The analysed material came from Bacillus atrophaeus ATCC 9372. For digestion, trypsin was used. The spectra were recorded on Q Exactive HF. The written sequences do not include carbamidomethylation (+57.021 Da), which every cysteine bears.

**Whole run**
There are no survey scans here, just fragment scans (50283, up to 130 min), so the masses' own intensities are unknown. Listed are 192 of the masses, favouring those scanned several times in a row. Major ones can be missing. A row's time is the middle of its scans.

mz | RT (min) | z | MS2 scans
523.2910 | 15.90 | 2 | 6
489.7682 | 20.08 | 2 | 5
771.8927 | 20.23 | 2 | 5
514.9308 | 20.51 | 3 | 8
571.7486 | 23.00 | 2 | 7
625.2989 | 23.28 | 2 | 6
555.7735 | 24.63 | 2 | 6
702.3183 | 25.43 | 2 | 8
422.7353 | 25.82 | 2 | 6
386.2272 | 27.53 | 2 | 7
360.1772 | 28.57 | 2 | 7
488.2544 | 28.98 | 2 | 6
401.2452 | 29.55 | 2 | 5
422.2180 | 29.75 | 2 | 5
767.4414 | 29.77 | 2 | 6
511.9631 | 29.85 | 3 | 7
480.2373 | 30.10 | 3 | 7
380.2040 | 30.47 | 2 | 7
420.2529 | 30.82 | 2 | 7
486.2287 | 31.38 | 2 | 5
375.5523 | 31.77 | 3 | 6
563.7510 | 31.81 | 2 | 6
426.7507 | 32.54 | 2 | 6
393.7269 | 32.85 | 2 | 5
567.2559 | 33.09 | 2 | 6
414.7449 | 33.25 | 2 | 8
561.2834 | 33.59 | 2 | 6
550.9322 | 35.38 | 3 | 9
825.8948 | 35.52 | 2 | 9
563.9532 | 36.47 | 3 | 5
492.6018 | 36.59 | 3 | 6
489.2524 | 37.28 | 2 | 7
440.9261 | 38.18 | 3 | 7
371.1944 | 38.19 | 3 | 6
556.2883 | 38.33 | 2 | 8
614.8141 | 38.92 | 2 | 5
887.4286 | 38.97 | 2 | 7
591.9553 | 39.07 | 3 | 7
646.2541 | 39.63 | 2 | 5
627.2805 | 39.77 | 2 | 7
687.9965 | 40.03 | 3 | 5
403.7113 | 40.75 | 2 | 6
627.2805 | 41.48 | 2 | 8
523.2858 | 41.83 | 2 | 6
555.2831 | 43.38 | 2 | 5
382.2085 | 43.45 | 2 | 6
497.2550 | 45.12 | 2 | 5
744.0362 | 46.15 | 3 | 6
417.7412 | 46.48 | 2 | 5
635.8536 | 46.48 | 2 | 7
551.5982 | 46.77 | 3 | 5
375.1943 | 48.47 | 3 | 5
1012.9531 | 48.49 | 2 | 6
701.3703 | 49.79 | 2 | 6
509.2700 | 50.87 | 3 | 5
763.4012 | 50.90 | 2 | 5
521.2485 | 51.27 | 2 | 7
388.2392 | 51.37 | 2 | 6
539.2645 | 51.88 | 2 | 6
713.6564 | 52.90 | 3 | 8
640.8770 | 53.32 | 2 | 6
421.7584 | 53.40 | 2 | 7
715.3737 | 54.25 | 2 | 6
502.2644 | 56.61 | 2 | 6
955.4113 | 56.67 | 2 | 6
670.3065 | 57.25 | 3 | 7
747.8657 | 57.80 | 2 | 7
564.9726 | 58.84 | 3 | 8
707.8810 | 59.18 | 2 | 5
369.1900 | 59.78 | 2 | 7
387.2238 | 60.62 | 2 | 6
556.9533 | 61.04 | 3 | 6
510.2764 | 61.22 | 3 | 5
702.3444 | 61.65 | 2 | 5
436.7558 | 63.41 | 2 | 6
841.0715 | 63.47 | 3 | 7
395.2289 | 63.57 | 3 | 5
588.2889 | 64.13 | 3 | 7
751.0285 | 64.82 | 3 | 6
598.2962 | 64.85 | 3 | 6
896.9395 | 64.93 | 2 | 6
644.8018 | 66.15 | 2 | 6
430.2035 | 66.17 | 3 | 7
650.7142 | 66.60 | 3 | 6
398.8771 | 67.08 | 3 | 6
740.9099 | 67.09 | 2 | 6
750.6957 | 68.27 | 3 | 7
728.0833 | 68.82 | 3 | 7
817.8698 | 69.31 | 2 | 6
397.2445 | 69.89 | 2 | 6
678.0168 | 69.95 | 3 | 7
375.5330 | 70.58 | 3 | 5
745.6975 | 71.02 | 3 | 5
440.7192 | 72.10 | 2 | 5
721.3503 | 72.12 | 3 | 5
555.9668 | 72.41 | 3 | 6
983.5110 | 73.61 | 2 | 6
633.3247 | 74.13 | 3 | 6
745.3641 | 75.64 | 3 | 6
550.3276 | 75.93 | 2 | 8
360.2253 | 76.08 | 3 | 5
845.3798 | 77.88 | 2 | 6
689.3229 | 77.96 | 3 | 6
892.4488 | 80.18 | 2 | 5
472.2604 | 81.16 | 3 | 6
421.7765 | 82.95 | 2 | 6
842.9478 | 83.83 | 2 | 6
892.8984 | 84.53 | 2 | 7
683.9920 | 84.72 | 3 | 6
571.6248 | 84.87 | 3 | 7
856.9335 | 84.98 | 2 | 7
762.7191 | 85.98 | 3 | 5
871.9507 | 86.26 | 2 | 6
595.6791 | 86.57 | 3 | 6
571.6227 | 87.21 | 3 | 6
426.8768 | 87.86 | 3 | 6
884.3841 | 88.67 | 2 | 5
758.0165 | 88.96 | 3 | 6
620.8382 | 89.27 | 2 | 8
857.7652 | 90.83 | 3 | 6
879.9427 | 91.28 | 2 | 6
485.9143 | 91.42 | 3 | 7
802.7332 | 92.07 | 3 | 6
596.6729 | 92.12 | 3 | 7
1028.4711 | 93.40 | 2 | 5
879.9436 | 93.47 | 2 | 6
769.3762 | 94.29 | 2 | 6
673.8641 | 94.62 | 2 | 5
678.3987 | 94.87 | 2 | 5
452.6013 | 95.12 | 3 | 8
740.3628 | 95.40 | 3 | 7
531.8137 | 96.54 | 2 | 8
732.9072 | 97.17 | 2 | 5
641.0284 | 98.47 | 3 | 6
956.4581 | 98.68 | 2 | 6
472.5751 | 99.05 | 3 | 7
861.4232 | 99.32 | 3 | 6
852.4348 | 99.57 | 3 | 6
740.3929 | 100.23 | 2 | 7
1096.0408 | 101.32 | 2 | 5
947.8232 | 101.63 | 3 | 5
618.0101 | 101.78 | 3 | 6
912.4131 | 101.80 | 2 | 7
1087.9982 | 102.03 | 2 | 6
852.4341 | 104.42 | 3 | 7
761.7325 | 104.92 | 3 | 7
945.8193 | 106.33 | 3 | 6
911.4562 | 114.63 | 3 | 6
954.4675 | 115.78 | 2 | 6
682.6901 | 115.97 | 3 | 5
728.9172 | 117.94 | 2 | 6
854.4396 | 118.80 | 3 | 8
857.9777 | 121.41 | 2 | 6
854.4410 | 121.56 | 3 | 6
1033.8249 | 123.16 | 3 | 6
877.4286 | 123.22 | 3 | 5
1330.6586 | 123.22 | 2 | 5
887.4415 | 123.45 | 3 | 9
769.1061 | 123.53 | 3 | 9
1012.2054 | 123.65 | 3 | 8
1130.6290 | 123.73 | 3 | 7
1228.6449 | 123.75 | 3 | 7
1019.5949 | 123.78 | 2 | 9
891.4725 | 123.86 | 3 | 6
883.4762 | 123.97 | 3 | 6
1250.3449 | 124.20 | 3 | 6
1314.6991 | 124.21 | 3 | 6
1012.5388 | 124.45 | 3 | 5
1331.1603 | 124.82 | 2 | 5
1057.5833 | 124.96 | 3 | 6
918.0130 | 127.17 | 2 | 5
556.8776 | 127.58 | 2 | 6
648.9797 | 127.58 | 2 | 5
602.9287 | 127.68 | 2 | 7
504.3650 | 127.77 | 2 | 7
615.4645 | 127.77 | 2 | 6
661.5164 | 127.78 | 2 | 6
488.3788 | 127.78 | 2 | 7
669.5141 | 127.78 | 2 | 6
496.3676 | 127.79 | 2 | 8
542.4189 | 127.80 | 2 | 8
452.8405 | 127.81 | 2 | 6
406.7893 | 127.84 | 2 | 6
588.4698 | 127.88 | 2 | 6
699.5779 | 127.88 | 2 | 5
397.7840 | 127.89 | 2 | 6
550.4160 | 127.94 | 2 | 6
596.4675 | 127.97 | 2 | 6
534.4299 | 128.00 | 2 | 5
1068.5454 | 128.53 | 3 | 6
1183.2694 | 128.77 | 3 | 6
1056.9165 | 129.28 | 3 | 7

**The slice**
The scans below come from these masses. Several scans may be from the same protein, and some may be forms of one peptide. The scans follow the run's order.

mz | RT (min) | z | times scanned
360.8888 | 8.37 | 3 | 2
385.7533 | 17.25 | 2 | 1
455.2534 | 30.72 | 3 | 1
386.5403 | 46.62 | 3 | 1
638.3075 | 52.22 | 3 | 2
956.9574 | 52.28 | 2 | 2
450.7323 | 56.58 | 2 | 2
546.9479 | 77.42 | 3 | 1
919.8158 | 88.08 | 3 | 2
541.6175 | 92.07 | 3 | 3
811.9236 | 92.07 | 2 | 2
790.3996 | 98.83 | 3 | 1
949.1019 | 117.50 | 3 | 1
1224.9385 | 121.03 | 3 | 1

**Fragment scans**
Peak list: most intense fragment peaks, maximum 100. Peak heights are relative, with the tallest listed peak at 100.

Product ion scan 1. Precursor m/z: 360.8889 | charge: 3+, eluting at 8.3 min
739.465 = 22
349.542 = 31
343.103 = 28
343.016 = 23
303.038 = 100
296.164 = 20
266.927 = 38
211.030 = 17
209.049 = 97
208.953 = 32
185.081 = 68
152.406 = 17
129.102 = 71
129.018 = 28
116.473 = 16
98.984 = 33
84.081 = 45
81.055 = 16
Ions assigned: none made
Top candidate: unassigned

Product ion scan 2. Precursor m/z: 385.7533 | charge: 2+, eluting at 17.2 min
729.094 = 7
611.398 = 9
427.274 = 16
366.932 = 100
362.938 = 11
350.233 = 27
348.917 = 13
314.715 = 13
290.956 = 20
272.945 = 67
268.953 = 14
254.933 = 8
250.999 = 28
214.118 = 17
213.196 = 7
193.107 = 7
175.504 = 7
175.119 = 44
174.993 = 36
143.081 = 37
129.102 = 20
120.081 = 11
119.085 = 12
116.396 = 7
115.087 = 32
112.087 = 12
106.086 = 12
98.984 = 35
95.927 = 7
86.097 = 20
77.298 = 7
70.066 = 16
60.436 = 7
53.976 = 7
Ions assigned: immonium L/I = 86.097, immonium R-NH3 = 112.087, a2 = 115.087, b2 = 143.081, y1 = 175.119, b3 = 214.118, y5++ = 314.715, y6++ = 350.233, y3-NH3 = 427.274, y5-NH3 = 611.398
Top candidate: AAAIIRR
Assignment confidence: highly likely
Protein: 1-pyrroline-5-carboxylate dehydrogenase (rocA, A0ABM5LUC8)

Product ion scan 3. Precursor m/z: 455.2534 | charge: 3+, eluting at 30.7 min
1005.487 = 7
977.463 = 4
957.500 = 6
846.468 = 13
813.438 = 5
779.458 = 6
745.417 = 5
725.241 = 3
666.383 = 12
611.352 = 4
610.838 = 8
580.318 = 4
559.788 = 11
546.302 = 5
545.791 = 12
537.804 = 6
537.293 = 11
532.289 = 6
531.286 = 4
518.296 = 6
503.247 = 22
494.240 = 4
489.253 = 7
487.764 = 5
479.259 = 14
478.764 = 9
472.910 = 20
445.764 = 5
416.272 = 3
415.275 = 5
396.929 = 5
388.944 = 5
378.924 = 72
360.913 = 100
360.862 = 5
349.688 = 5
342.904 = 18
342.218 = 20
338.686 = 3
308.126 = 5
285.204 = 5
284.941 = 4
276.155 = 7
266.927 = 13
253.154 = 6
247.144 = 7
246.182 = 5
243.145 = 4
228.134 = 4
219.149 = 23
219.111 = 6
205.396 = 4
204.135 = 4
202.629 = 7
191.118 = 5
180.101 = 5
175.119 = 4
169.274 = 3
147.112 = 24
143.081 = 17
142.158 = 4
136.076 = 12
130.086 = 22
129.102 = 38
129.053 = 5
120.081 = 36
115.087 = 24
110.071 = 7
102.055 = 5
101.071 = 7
Ions assigned: immonium E = 102.055, immonium H = 110.071, immonium F = 120.081, y1-H2O = 129.102, y1-NH3 = 130.086, immonium Y = 136.076, y1 = 147.112, b3-H2O++ = 202.629, y2 = 246.182, y4-NH3++ = 253.154, b4++ = 276.155, b2 = 285.204, internal SGY = 308.126, b5++ = 349.688, b8-H2O++ = 494.240, b8++ = 503.247, b9++ = 559.788, y6 = 666.383, y7 = 813.438, b8 = 1005.487
Top candidate: RKHEFSGYLVK
Assignment confidence: almost certain
Protein: 1-pyrroline-5-carboxylate dehydrogenase (rocA, A0ABM5LUC8)

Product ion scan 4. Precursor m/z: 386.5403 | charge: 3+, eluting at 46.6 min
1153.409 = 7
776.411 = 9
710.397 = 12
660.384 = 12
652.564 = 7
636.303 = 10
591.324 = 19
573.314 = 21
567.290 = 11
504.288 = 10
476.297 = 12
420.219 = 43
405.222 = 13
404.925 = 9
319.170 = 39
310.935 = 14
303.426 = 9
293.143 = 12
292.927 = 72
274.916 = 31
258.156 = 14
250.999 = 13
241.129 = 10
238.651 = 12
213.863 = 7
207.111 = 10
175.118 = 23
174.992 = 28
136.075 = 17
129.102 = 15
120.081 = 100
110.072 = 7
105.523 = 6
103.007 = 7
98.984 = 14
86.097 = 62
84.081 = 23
Ions assigned: immonium F = 120.081, y1 = 175.118, b2-NH3 = 241.129, b2 = 258.156, y3 = 319.170, b3 = 405.222, y4 = 420.219, a4 = 476.297, b4 = 504.288, y5 = 567.290, b5-H2O = 573.314, b5 = 591.324, y6-H2O = 636.303
Top candidate: TRFVSFTGSR
Assignment confidence: almost certain
Protein: 1-pyrroline-5-carboxylate dehydrogenase (rocA, A0ABM5LUC8)

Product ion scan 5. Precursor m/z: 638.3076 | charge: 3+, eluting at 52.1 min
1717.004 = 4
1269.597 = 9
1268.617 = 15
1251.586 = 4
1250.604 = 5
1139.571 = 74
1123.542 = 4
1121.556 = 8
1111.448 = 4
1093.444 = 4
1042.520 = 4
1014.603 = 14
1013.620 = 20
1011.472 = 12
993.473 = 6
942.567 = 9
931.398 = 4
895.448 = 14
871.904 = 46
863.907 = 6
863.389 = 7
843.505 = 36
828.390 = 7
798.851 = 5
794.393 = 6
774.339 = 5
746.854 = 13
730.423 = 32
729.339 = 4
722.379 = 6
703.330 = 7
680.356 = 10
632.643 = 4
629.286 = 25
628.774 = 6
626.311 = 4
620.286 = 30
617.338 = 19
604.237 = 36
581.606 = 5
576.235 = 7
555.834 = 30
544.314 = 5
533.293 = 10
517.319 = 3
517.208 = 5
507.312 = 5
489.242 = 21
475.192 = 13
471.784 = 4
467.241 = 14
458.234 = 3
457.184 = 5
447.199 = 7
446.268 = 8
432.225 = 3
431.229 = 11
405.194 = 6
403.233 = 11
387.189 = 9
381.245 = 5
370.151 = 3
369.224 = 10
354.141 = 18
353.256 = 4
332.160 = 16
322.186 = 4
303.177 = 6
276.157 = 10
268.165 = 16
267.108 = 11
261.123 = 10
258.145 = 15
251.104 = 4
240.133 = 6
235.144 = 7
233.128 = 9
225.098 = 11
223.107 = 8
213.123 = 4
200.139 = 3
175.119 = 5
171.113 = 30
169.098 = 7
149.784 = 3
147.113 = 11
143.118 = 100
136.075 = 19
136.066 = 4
Ions assigned: immonium Y = 136.075, a2 = 143.118, y1 = 147.113, b2 = 171.113, internal SY-CO = 223.107, internal SH = 225.098, b3-H2O = 240.133, internal SY = 251.104, b3 = 258.145, internal HE = 267.108, y2 = 276.157, internal SHE = 354.141, y3-H2O = 387.189, y3 = 405.194, internal SYSH = 475.192, y4 = 533.293, y14+++ = 581.606, y5 = 680.356, y11++ = 703.330, y12++ = 746.854, b7 = 774.339, y6 = 794.393, y13++ = 828.390, y14-NH3++ = 863.389, y14++ = 871.904, y7 = 895.448, y8 = 1042.520, y9-H2O = 1121.556, y9 = 1139.571, y10-H2O = 1250.604, y10-NH3 = 1251.586, y10 = 1268.617
Top candidate: AVSYSHEPFTNFKEEK
Assignment confidence: almost certain
Protein: 1-pyrroline-5-carboxylate dehydrogenase (rocA, A0ABM5LUC8)
Likely also present: YPAVILKGEGAR (2+, m/z 637.37): y1 = 175.119, b2 = 261.123, y3 = 303.177, b3 = 332.160, b4 = 431.229, y5 = 489.242, b5 = 544.314, y6 = 617.338, y7 = 730.423, y8 = 843.505, y9 = 942.567

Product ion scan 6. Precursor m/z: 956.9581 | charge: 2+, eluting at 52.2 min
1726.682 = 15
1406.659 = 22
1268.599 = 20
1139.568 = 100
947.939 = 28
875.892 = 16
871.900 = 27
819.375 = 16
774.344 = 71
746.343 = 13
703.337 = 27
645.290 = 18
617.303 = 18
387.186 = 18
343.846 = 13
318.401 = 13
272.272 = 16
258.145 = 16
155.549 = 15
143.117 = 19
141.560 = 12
Same neutral mass as scan 5, in a different charge state and at about the same time. Recurring here: scan 5's b3, b7, y9, y10, y11++ and y14++.
Ions assigned: a2 = 143.117, b3 = 258.145, y3-H2O = 387.186, a6 = 617.303, b6 = 645.290, y11++ = 703.337, b13-NH3++ = 746.343, b7 = 774.344, b14++ = 819.375, y14++ = 871.900, p-H2O++ = 947.939, y9 = 1139.568, y10 = 1268.599
Top candidate: AVSYSHEPFTNFKEEK
Assignment confidence: highly likely
Protein: 1-pyrroline-5-carboxylate dehydrogenase (rocA, A0ABM5LUC8)

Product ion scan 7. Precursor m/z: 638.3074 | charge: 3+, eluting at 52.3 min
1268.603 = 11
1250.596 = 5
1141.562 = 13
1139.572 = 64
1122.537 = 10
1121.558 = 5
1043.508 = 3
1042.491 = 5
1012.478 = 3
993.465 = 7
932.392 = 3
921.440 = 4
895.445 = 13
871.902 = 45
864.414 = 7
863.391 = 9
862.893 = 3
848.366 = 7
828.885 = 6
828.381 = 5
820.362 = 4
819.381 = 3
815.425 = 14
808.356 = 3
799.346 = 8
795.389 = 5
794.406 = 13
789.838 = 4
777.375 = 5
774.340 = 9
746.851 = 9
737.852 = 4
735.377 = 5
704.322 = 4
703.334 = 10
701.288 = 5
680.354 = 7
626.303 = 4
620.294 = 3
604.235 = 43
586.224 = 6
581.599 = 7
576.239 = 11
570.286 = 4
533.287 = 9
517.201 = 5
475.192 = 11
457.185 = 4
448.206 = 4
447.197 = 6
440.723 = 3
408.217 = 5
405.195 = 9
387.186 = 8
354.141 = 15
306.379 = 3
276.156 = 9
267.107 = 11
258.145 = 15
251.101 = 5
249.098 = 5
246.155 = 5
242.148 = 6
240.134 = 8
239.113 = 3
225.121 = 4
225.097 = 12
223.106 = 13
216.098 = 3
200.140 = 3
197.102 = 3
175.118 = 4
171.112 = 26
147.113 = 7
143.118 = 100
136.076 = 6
Same precursor as scan 5 and at about the same time. The peaks in common include that scan's y6, y7, y9, y10, y11++, y12++, y13++ and y14++.
Ions assigned: immonium Y = 136.076, a2 = 143.118, y1 = 147.113, b2 = 171.112, internal SH-CO = 197.102, internal TN = 216.098, internal SY-CO = 223.106, internal SH = 225.097, internal HE-CO = 239.113, b3-H2O = 240.134, internal HE-H2O = 249.098, internal SY = 251.101, b3 = 258.145, internal HE = 267.107, y2 = 276.156, internal SHE = 354.141, y3-H2O = 387.186, y3 = 405.195, internal SYSH = 475.192, internal YSHE = 517.201, y4 = 533.287, y9++ = 570.286, y10-NH3++ = 626.303, y5 = 680.354, y11++ = 703.334, internal PFTNFK = 735.377, y12-H2O++ = 737.852, y12++ = 746.851, b7 = 774.340, y6-NH3 = 777.375, y6 = 794.406, b14++ = 819.381, y13++ = 828.381, y13++ M+1 = 828.885, y14-H2O++ = 862.893, y14-NH3++ = 863.391, y14++ = 871.902, y7 = 895.445, y15++ = 921.440, y9-H2O = 1121.558, y9-NH3 = 1122.537, y9 = 1139.572, y10-H2O = 1250.596, y10 = 1268.603
Top candidate: AVSYSHEPFTNFKEEK
Assignment confidence: almost certain
Protein: 1-pyrroline-5-carboxylate dehydrogenase (rocA, A0ABM5LUC8)

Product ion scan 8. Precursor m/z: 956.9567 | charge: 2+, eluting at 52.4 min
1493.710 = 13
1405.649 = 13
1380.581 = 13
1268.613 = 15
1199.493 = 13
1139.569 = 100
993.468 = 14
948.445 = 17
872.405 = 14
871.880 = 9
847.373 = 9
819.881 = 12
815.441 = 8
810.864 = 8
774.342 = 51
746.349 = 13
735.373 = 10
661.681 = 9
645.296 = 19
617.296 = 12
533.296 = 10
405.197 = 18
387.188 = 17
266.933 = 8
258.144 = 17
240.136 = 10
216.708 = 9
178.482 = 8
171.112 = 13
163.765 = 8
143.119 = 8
The same neutral mass as scan 7, at another charge and at about the same time. Shared peaks include scan 7's b2, b3, b7, y3, y4, y9 and y10.
Ions assigned: a2 = 143.119, b2 = 171.112, b3-H2O = 240.136, b3 = 258.144, y3-H2O = 387.188, y3 = 405.197, y4 = 533.296, b6 = 645.296, b13-NH3++ = 746.349, b7 = 774.342, b14-NH3++ = 810.864, y13-NH3++ = 819.881, p-NH3++ = 948.445, y9 = 1139.569, y10 = 1268.613
Top candidate: AVSYSHEPFTNFKEEK
Assignment confidence: highly likely
Protein: 1-pyrroline-5-carboxylate dehydrogenase (rocA, A0ABM5LUC8)

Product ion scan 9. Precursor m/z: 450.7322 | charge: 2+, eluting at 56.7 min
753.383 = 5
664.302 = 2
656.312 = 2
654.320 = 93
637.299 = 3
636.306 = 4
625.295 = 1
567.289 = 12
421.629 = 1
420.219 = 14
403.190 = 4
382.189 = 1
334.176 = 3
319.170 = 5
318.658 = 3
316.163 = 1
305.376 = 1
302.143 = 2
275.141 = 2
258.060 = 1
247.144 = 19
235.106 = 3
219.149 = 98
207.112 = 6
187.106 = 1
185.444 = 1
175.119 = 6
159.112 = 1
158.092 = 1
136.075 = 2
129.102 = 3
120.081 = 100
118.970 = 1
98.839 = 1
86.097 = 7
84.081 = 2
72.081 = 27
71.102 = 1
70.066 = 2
Relative to scan 4, the neutral mass is about 257.15 Da lighter. Shared peaks include that scan's y1, y3, y4 and y5. Moved by the same mass: that scan's b4 to 247.144 (b2 here), b5 to 334.176 (b3 here).
Ions assigned: immonium V = 72.081, immonium F = 120.081, y1-NH3 = 158.092, internal VS-CO = 159.112, y1 = 175.119, internal VS = 187.106, internal SF-CO = 207.112, a2 = 219.149, internal SF = 235.106, b2 = 247.144, y5-H2O++ = 275.141, y3-NH3 = 302.143, b3-H2O = 316.163, y6-H2O++ = 318.658, y3 = 319.170, b3 = 334.176, y4-NH3 = 403.190, y4 = 420.219, y5 = 567.289, y6-H2O = 636.306, y6-NH3 = 637.299, y6 = 654.320, y7 = 753.383
Top candidate: FVSFTGSR
Assignment confidence: almost certain
Protein: 1-pyrroline-5-carboxylate dehydrogenase (rocA, A0ABM5LUC8)

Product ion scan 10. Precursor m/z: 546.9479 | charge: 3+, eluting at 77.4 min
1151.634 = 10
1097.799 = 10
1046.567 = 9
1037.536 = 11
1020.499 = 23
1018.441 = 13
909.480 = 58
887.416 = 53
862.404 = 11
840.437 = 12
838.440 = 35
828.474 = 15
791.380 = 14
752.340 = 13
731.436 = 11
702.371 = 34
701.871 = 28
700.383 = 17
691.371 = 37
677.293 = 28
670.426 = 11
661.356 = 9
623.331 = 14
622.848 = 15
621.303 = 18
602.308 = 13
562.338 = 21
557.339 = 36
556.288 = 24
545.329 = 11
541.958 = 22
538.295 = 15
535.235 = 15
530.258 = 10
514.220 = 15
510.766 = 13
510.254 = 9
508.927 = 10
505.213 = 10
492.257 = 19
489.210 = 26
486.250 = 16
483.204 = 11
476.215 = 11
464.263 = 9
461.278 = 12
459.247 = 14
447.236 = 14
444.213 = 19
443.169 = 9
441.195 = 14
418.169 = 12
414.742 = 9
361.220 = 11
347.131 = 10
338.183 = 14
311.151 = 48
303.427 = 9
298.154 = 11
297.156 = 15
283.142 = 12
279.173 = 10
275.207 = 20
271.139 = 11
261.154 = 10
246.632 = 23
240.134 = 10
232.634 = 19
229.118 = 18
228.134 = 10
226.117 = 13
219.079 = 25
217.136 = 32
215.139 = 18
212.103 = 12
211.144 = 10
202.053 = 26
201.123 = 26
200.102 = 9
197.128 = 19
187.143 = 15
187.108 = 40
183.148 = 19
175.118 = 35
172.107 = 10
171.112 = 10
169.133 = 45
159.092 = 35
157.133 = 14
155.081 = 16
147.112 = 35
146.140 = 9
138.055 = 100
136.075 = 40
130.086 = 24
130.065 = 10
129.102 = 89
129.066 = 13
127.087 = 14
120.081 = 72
Ions assigned: immonium F = 120.081, y1-H2O = 129.102, y1-NH3 = 130.086, y1 = 147.112, b2-CH4SO = 155.081, immonium W = 159.092, b2 = 219.079, internal QAA = 271.139, y2 = 275.207, b3 = 347.131, b4 = 418.169, y3 = 461.278, b5 = 489.210, y8-NH3++ = 510.766, b6-CH4SO = 538.295, y4 = 562.338, y5 = 691.371, y12-H2O++ = 701.871, y12-NH3++ = 702.371, y6 = 838.440, y7 = 909.480, y8-NH3 = 1020.499, y8 = 1037.536
Top candidate: AM(+15.99)QAALQAFETWKK
Assignment confidence: almost certain
Protein: 1-pyrroline-5-carboxylate dehydrogenase (rocA, A0ABM5LUC8)

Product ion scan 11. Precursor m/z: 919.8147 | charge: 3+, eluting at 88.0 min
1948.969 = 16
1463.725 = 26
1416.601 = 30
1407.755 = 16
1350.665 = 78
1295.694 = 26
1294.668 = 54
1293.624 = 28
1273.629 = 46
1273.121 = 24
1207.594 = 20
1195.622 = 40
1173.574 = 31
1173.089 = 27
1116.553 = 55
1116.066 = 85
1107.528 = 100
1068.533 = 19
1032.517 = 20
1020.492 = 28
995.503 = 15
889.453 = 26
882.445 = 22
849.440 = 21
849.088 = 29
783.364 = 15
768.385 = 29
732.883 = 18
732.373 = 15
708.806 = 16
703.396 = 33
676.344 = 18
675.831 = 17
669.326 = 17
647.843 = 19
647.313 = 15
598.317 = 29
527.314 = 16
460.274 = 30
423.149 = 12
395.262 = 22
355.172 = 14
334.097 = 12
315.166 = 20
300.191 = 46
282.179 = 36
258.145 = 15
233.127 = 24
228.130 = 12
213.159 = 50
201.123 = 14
Ions assigned: internal SI = 201.123, b2 = 213.159, y2-H2O = 258.145, b3-H2O = 282.179, b3 = 300.191, internal SIN = 315.166, b4-H2O = 395.262, y4 = 460.274, b5 = 527.314, b11++ = 598.317, y12++ = 647.313, b12++ = 647.843, y13++ = 675.831, y6 = 703.396, y14++ = 732.373, y24+++ = 849.088, y8 = 889.453, y9 = 1020.492, y10 = 1107.528, y21++ = 1116.066, y22++ = 1173.089, b11 = 1195.622, y24++ = 1273.121, y24++ M+1 = 1273.629, y12 = 1293.624, b12 = 1294.668, y13 = 1350.665, b13 = 1407.755, y14 = 1463.725, y18 = 1948.969
Top candidate: IVSINPANKEEVIGSVSMADKDLAEK
Assignment confidence: almost certain
Protein: 1-pyrroline-5-carboxylate dehydrogenase (rocA, A0ABM5LUC8)

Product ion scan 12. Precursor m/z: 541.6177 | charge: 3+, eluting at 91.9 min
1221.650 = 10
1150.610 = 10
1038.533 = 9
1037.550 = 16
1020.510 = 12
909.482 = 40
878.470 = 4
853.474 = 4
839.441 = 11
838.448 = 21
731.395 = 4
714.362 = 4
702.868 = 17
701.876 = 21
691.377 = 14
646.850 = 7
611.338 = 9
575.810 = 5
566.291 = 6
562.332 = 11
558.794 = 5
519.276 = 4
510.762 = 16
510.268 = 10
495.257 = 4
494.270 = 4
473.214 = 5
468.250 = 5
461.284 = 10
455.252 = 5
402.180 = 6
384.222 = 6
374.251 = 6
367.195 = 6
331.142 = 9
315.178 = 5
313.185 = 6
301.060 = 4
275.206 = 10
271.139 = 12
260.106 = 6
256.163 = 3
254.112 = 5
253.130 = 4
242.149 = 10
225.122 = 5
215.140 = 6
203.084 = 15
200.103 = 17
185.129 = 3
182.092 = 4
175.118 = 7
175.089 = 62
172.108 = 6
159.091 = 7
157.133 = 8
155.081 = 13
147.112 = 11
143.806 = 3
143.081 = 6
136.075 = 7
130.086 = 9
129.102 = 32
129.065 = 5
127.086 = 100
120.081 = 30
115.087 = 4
Against scan 10, this peptide measures about 15.99 Da lighter. The peaks in common include that scan's y1, y2, y3, y4, y5, y6, y7 and y8. Moved by the same mass: that scan's b2 to 203.084, b3 to 331.142, b4 to 402.180, b5 to 473.214.
Ions assigned: internal AA-CO = 115.087, immonium F = 120.081, y1-H2O = 129.102, y1-NH3 = 130.086, internal AA = 143.081, y1 = 147.112, internal AL-CO = 157.133, immonium W = 159.091, internal QA-CO = 172.108, a2 = 175.089, internal AL = 185.129, internal QA = 200.103, b2 = 203.084, internal LQ = 242.149, internal AAL = 256.163, internal MQ = 260.106, internal QAA = 271.139, y2 = 275.206, internal ALQ = 313.185, internal WK = 315.178, b3 = 331.142, internal QAAL = 384.222, b4 = 402.180, y7++ = 455.252, y3 = 461.284, b5 = 473.214, y8-H2O++ = 510.268, y8-NH3++ = 510.762, y8++ = 519.276, y4 = 562.332, y9++ = 575.810, y10++ = 611.338, y11++ = 646.850, y5 = 691.377, y12-H2O++ = 701.876, b7 = 714.362, y6 = 838.448, y7 = 909.482, y8-NH3 = 1020.510, y8 = 1037.550, y9 = 1150.610, y10 = 1221.650
Top candidate: AMQAALQAFETWKK
Assignment confidence: almost certain
Protein: 1-pyrroline-5-carboxylate dehydrogenase (rocA, A0ABM5LUC8)

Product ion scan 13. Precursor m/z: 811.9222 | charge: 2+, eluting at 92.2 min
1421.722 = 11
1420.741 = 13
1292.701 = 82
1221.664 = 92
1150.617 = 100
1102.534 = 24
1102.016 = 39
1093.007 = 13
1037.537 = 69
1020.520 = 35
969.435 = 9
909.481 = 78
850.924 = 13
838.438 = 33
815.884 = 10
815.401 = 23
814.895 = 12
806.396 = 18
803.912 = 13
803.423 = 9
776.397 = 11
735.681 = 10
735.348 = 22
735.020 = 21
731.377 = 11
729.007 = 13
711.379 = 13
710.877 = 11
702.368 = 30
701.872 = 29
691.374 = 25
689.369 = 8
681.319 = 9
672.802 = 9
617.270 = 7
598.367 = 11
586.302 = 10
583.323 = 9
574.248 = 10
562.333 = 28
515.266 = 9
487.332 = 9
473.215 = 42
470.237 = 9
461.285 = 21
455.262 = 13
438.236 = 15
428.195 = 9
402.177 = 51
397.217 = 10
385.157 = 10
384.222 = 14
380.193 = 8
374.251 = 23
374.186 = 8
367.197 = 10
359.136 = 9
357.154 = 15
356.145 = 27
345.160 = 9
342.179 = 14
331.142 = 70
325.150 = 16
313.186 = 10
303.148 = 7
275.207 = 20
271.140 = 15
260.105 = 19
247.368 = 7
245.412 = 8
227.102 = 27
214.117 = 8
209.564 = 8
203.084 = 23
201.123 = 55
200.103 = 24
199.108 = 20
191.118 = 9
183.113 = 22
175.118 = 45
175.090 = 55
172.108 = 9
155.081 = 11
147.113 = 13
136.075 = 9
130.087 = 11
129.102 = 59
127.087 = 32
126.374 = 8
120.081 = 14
Same neutral mass as scan 12, in a different charge state and at about the same time. Recurring here: scan 12's y3, y4, y5, y6, y7, y8, y9 and y10.
Ions assigned: immonium F = 120.081, y1-H2O = 129.102, y1-NH3 = 130.087, y1 = 147.113, internal QA-CO = 172.108, a2 = 175.090, internal QA = 200.103, b2 = 203.084, internal MQ = 260.105, internal QAA = 271.140, y2 = 275.207, a3 = 303.148, internal ALQ = 313.186, b3 = 331.142, a4 = 374.186, internal QAAL = 384.222, b4-NH3 = 385.157, b4 = 402.177, y3 = 461.285, b5 = 473.215, y4 = 562.333, b6 = 586.302, y5 = 691.374, y12-H2O++ = 701.872, y12-NH3++ = 702.368, y12++ = 710.877, y12++ M+1 = 711.379, y13++ = 776.397, y6 = 838.438, y7 = 909.481, y8-NH3 = 1020.520, y8 = 1037.537, y9 = 1150.617, y10 = 1221.664, y11 = 1292.701, y12 = 1420.741
Top candidate: AMQAALQAFETWKK
Assignment confidence: almost certain
Protein: 1-pyrroline-5-carboxylate dehydrogenase (rocA, A0ABM5LUC8)

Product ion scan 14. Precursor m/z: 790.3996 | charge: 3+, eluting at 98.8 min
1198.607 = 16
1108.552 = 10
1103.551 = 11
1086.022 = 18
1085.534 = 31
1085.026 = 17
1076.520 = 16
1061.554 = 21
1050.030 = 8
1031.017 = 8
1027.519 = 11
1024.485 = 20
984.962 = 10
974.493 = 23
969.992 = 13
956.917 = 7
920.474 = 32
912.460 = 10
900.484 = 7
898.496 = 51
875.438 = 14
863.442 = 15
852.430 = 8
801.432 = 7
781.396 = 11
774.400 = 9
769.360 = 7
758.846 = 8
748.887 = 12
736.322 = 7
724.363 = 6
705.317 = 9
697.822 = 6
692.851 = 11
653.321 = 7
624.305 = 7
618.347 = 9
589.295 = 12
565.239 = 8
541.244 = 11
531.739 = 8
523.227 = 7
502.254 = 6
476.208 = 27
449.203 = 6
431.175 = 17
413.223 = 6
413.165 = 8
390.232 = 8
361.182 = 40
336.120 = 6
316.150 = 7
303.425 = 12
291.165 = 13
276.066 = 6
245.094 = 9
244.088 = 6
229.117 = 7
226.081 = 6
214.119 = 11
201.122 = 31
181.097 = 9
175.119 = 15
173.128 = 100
Ions assigned: a2 = 173.128, y1 = 175.119, y3++ = 181.097, b2 = 201.122, internal VN = 214.119, internal LD = 229.117, b3 = 316.150, y3 = 361.182, b4-H2O = 413.165, b4 = 431.175, y4 = 476.208, y5 = 589.295, y13++ = 748.887, y7 = 801.432, y15++ = 863.442, y8 = 898.496, y16++ = 920.474, y17++ = 969.992, y18++ = 1027.519, y9 = 1061.554, y19-NH3++ = 1076.520, y19++ = 1085.026, y19++ M+1 = 1085.534, y10 = 1198.607
Top candidate: SLDDVNTQLGQHYPLVIN(+0.98)GER
Assignment confidence: almost certain
Protein: 1-pyrroline-5-carboxylate dehydrogenase (rocA, A0ABM5LUC8)

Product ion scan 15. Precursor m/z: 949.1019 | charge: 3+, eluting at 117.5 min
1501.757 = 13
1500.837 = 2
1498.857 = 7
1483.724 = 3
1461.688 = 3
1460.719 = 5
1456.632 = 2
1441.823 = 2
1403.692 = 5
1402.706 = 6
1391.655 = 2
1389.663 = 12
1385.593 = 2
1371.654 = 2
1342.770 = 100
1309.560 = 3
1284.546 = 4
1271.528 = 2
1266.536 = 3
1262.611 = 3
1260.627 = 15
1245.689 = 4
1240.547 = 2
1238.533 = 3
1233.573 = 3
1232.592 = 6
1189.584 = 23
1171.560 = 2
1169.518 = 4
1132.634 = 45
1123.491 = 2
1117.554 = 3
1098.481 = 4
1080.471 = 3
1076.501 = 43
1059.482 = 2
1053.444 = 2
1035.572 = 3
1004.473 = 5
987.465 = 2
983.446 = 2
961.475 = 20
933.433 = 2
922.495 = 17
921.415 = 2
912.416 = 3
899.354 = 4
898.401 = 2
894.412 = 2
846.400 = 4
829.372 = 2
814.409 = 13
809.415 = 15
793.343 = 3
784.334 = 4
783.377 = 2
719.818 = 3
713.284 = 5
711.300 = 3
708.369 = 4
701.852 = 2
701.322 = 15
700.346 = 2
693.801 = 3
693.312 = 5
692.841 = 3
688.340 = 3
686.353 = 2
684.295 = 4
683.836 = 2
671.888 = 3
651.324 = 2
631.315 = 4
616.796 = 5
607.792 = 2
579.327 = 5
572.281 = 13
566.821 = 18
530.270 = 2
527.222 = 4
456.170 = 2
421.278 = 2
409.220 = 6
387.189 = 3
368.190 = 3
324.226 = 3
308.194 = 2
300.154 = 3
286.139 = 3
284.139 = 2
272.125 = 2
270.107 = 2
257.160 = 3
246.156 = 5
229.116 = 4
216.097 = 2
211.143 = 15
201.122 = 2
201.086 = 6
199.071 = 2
Ions assigned: b2 = 201.086, y2 = 246.156, internal AGK = 257.160, internal AEA = 272.125, internal AID = 300.154, b4-H2O = 368.190, y3 = 409.220, internal PWNE = 527.222, y4 = 572.281, b6-H2O = 651.324, y5-NH3 = 684.295, y5 = 701.322, internal PWNEAD = 713.284, b14-H2O++ = 719.818, b7 = 783.377, b15-H2O++ = 784.334, b15++ = 793.343, y6 = 814.409, b8-H2O = 894.412, b8 = 912.416, y7 = 961.475, y8-NH3 = 1059.482, y8 = 1076.501, b10-H2O = 1080.471, b10 = 1098.481, b11 = 1169.518, y9 = 1189.584, y10 = 1260.627, b12-H2O = 1266.536, b12 = 1284.546, y11-H2O = 1371.654, b13 = 1385.593, y11 = 1389.663, b14 = 1456.632
Top candidate: EAGKPWNEADADTAEAIDFLEYYAR
Assignment confidence: almost certain
Protein: 1-pyrroline-5-carboxylate dehydrogenase (rocA, A0ABM5LUC8)
Likely also present: GTGKWTSQSALDLGVPLPIITESVFAR (3+, m/z 948.52): b3 = 216.097, b5 = 530.270, y5 = 579.327, b6 = 631.315, y6 = 708.369, y7 = 809.415, y8 = 922.495, b10 = 1004.473, b11 = 1117.554, y10 = 1132.634, b12 = 1232.592, y12 = 1342.770, y14 = 1498.857, b15 = 1501.757

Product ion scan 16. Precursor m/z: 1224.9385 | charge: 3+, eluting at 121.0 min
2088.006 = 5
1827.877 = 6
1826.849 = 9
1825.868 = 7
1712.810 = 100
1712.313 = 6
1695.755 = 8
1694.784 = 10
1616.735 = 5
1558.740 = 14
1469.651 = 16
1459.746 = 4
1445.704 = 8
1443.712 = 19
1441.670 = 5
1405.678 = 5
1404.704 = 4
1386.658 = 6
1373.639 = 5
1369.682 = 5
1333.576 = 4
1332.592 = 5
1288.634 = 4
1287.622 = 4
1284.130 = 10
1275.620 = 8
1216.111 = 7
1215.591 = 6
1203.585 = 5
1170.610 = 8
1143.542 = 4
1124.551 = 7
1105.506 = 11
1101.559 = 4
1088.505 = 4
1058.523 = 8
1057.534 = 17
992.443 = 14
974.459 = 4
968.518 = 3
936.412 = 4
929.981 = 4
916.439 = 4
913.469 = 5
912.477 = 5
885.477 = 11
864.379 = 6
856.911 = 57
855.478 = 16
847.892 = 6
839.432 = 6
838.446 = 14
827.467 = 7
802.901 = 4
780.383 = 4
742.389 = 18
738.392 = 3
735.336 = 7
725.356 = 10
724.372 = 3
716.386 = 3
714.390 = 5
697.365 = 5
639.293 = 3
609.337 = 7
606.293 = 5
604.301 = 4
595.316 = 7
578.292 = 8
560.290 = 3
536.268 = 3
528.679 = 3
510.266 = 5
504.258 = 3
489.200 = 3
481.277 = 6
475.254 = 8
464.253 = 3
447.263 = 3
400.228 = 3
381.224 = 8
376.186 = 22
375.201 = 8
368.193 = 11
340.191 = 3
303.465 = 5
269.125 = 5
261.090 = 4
Ions assigned: internal ME = 261.090, internal PNG = 269.125, internal PNGV = 368.193, internal LNF = 375.201, b3 = 376.186, y3 = 381.224, b4 = 475.254, internal PNGVL = 481.277, internal EVME = 489.200, y4 = 510.266, internal PNGVLN = 595.316, b5 = 606.293, y5 = 609.337, b6 = 735.336, y16-H2O++ = 847.892, y16++ = 856.911, b7 = 864.379, y7 = 885.477, b9 = 992.443, y9 = 1057.534, b10 = 1105.506, y10 = 1170.610, y24-NH3++ = 1275.620, y24++ = 1284.130, y12-NH3 = 1369.682, b13 = 1373.639, y27++ = 1404.704, y13 = 1443.712, y14 = 1558.740, y16-H2O = 1694.784, y16-NH3 = 1695.755, y16 = 1712.810, y17 = 1825.868
Top candidate: FVEVMEEAGLPNGVLNFIPGN(+0.98)GSEIGDYLVEHPK with an M+1 precursor
Assignment confidence: highly likely
Protein: 1-pyrroline-5-carboxylate dehydrogenase (rocA, A0ABM5LUC8)

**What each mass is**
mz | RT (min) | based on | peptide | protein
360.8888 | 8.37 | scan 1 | not assigned | -
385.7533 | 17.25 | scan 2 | AAAIIRR | rocA
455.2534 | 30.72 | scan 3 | RKHEFSGYLVK | rocA
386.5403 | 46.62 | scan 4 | TRFVSFTGSR | rocA
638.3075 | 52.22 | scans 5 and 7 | AVSYSHEPFTNFKEEK | rocA
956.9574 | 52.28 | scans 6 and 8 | AVSYSHEPFTNFKEEK | rocA
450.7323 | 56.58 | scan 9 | FVSFTGSR | rocA
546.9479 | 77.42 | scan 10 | AM(+15.99)QAALQAFETWKK | rocA
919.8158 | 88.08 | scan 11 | IVSINPANKEEVIGSVSMADKDLAEK | rocA
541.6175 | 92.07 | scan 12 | AMQAALQAFETWKK | rocA
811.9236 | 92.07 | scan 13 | AMQAALQAFETWKK | rocA
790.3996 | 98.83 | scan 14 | SLDDVNTQLGQHYPLVIN(+0.98)GER | rocA
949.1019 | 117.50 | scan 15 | EAGKPWNEADADTAEAIDFLEYYAR | rocA
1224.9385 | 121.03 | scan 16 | FVEVMEEAGLPNGVLNFIPGN(+0.98)GSEIGDYLVEHPK with an M+1 precursor | rocA

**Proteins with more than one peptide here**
- Scans 2, 3, 4, 5, 6, 7, 8, 9, 10, 11, 12, 13, 14, 15 and 16: 10 peptides of 1-pyrroline-5-carboxylate dehydrogenase (rocA, A0ABM5LUC8). These scans cover residues 2-17, 25-45, 52-91, 104-146 and 217-260 of its 515 residues.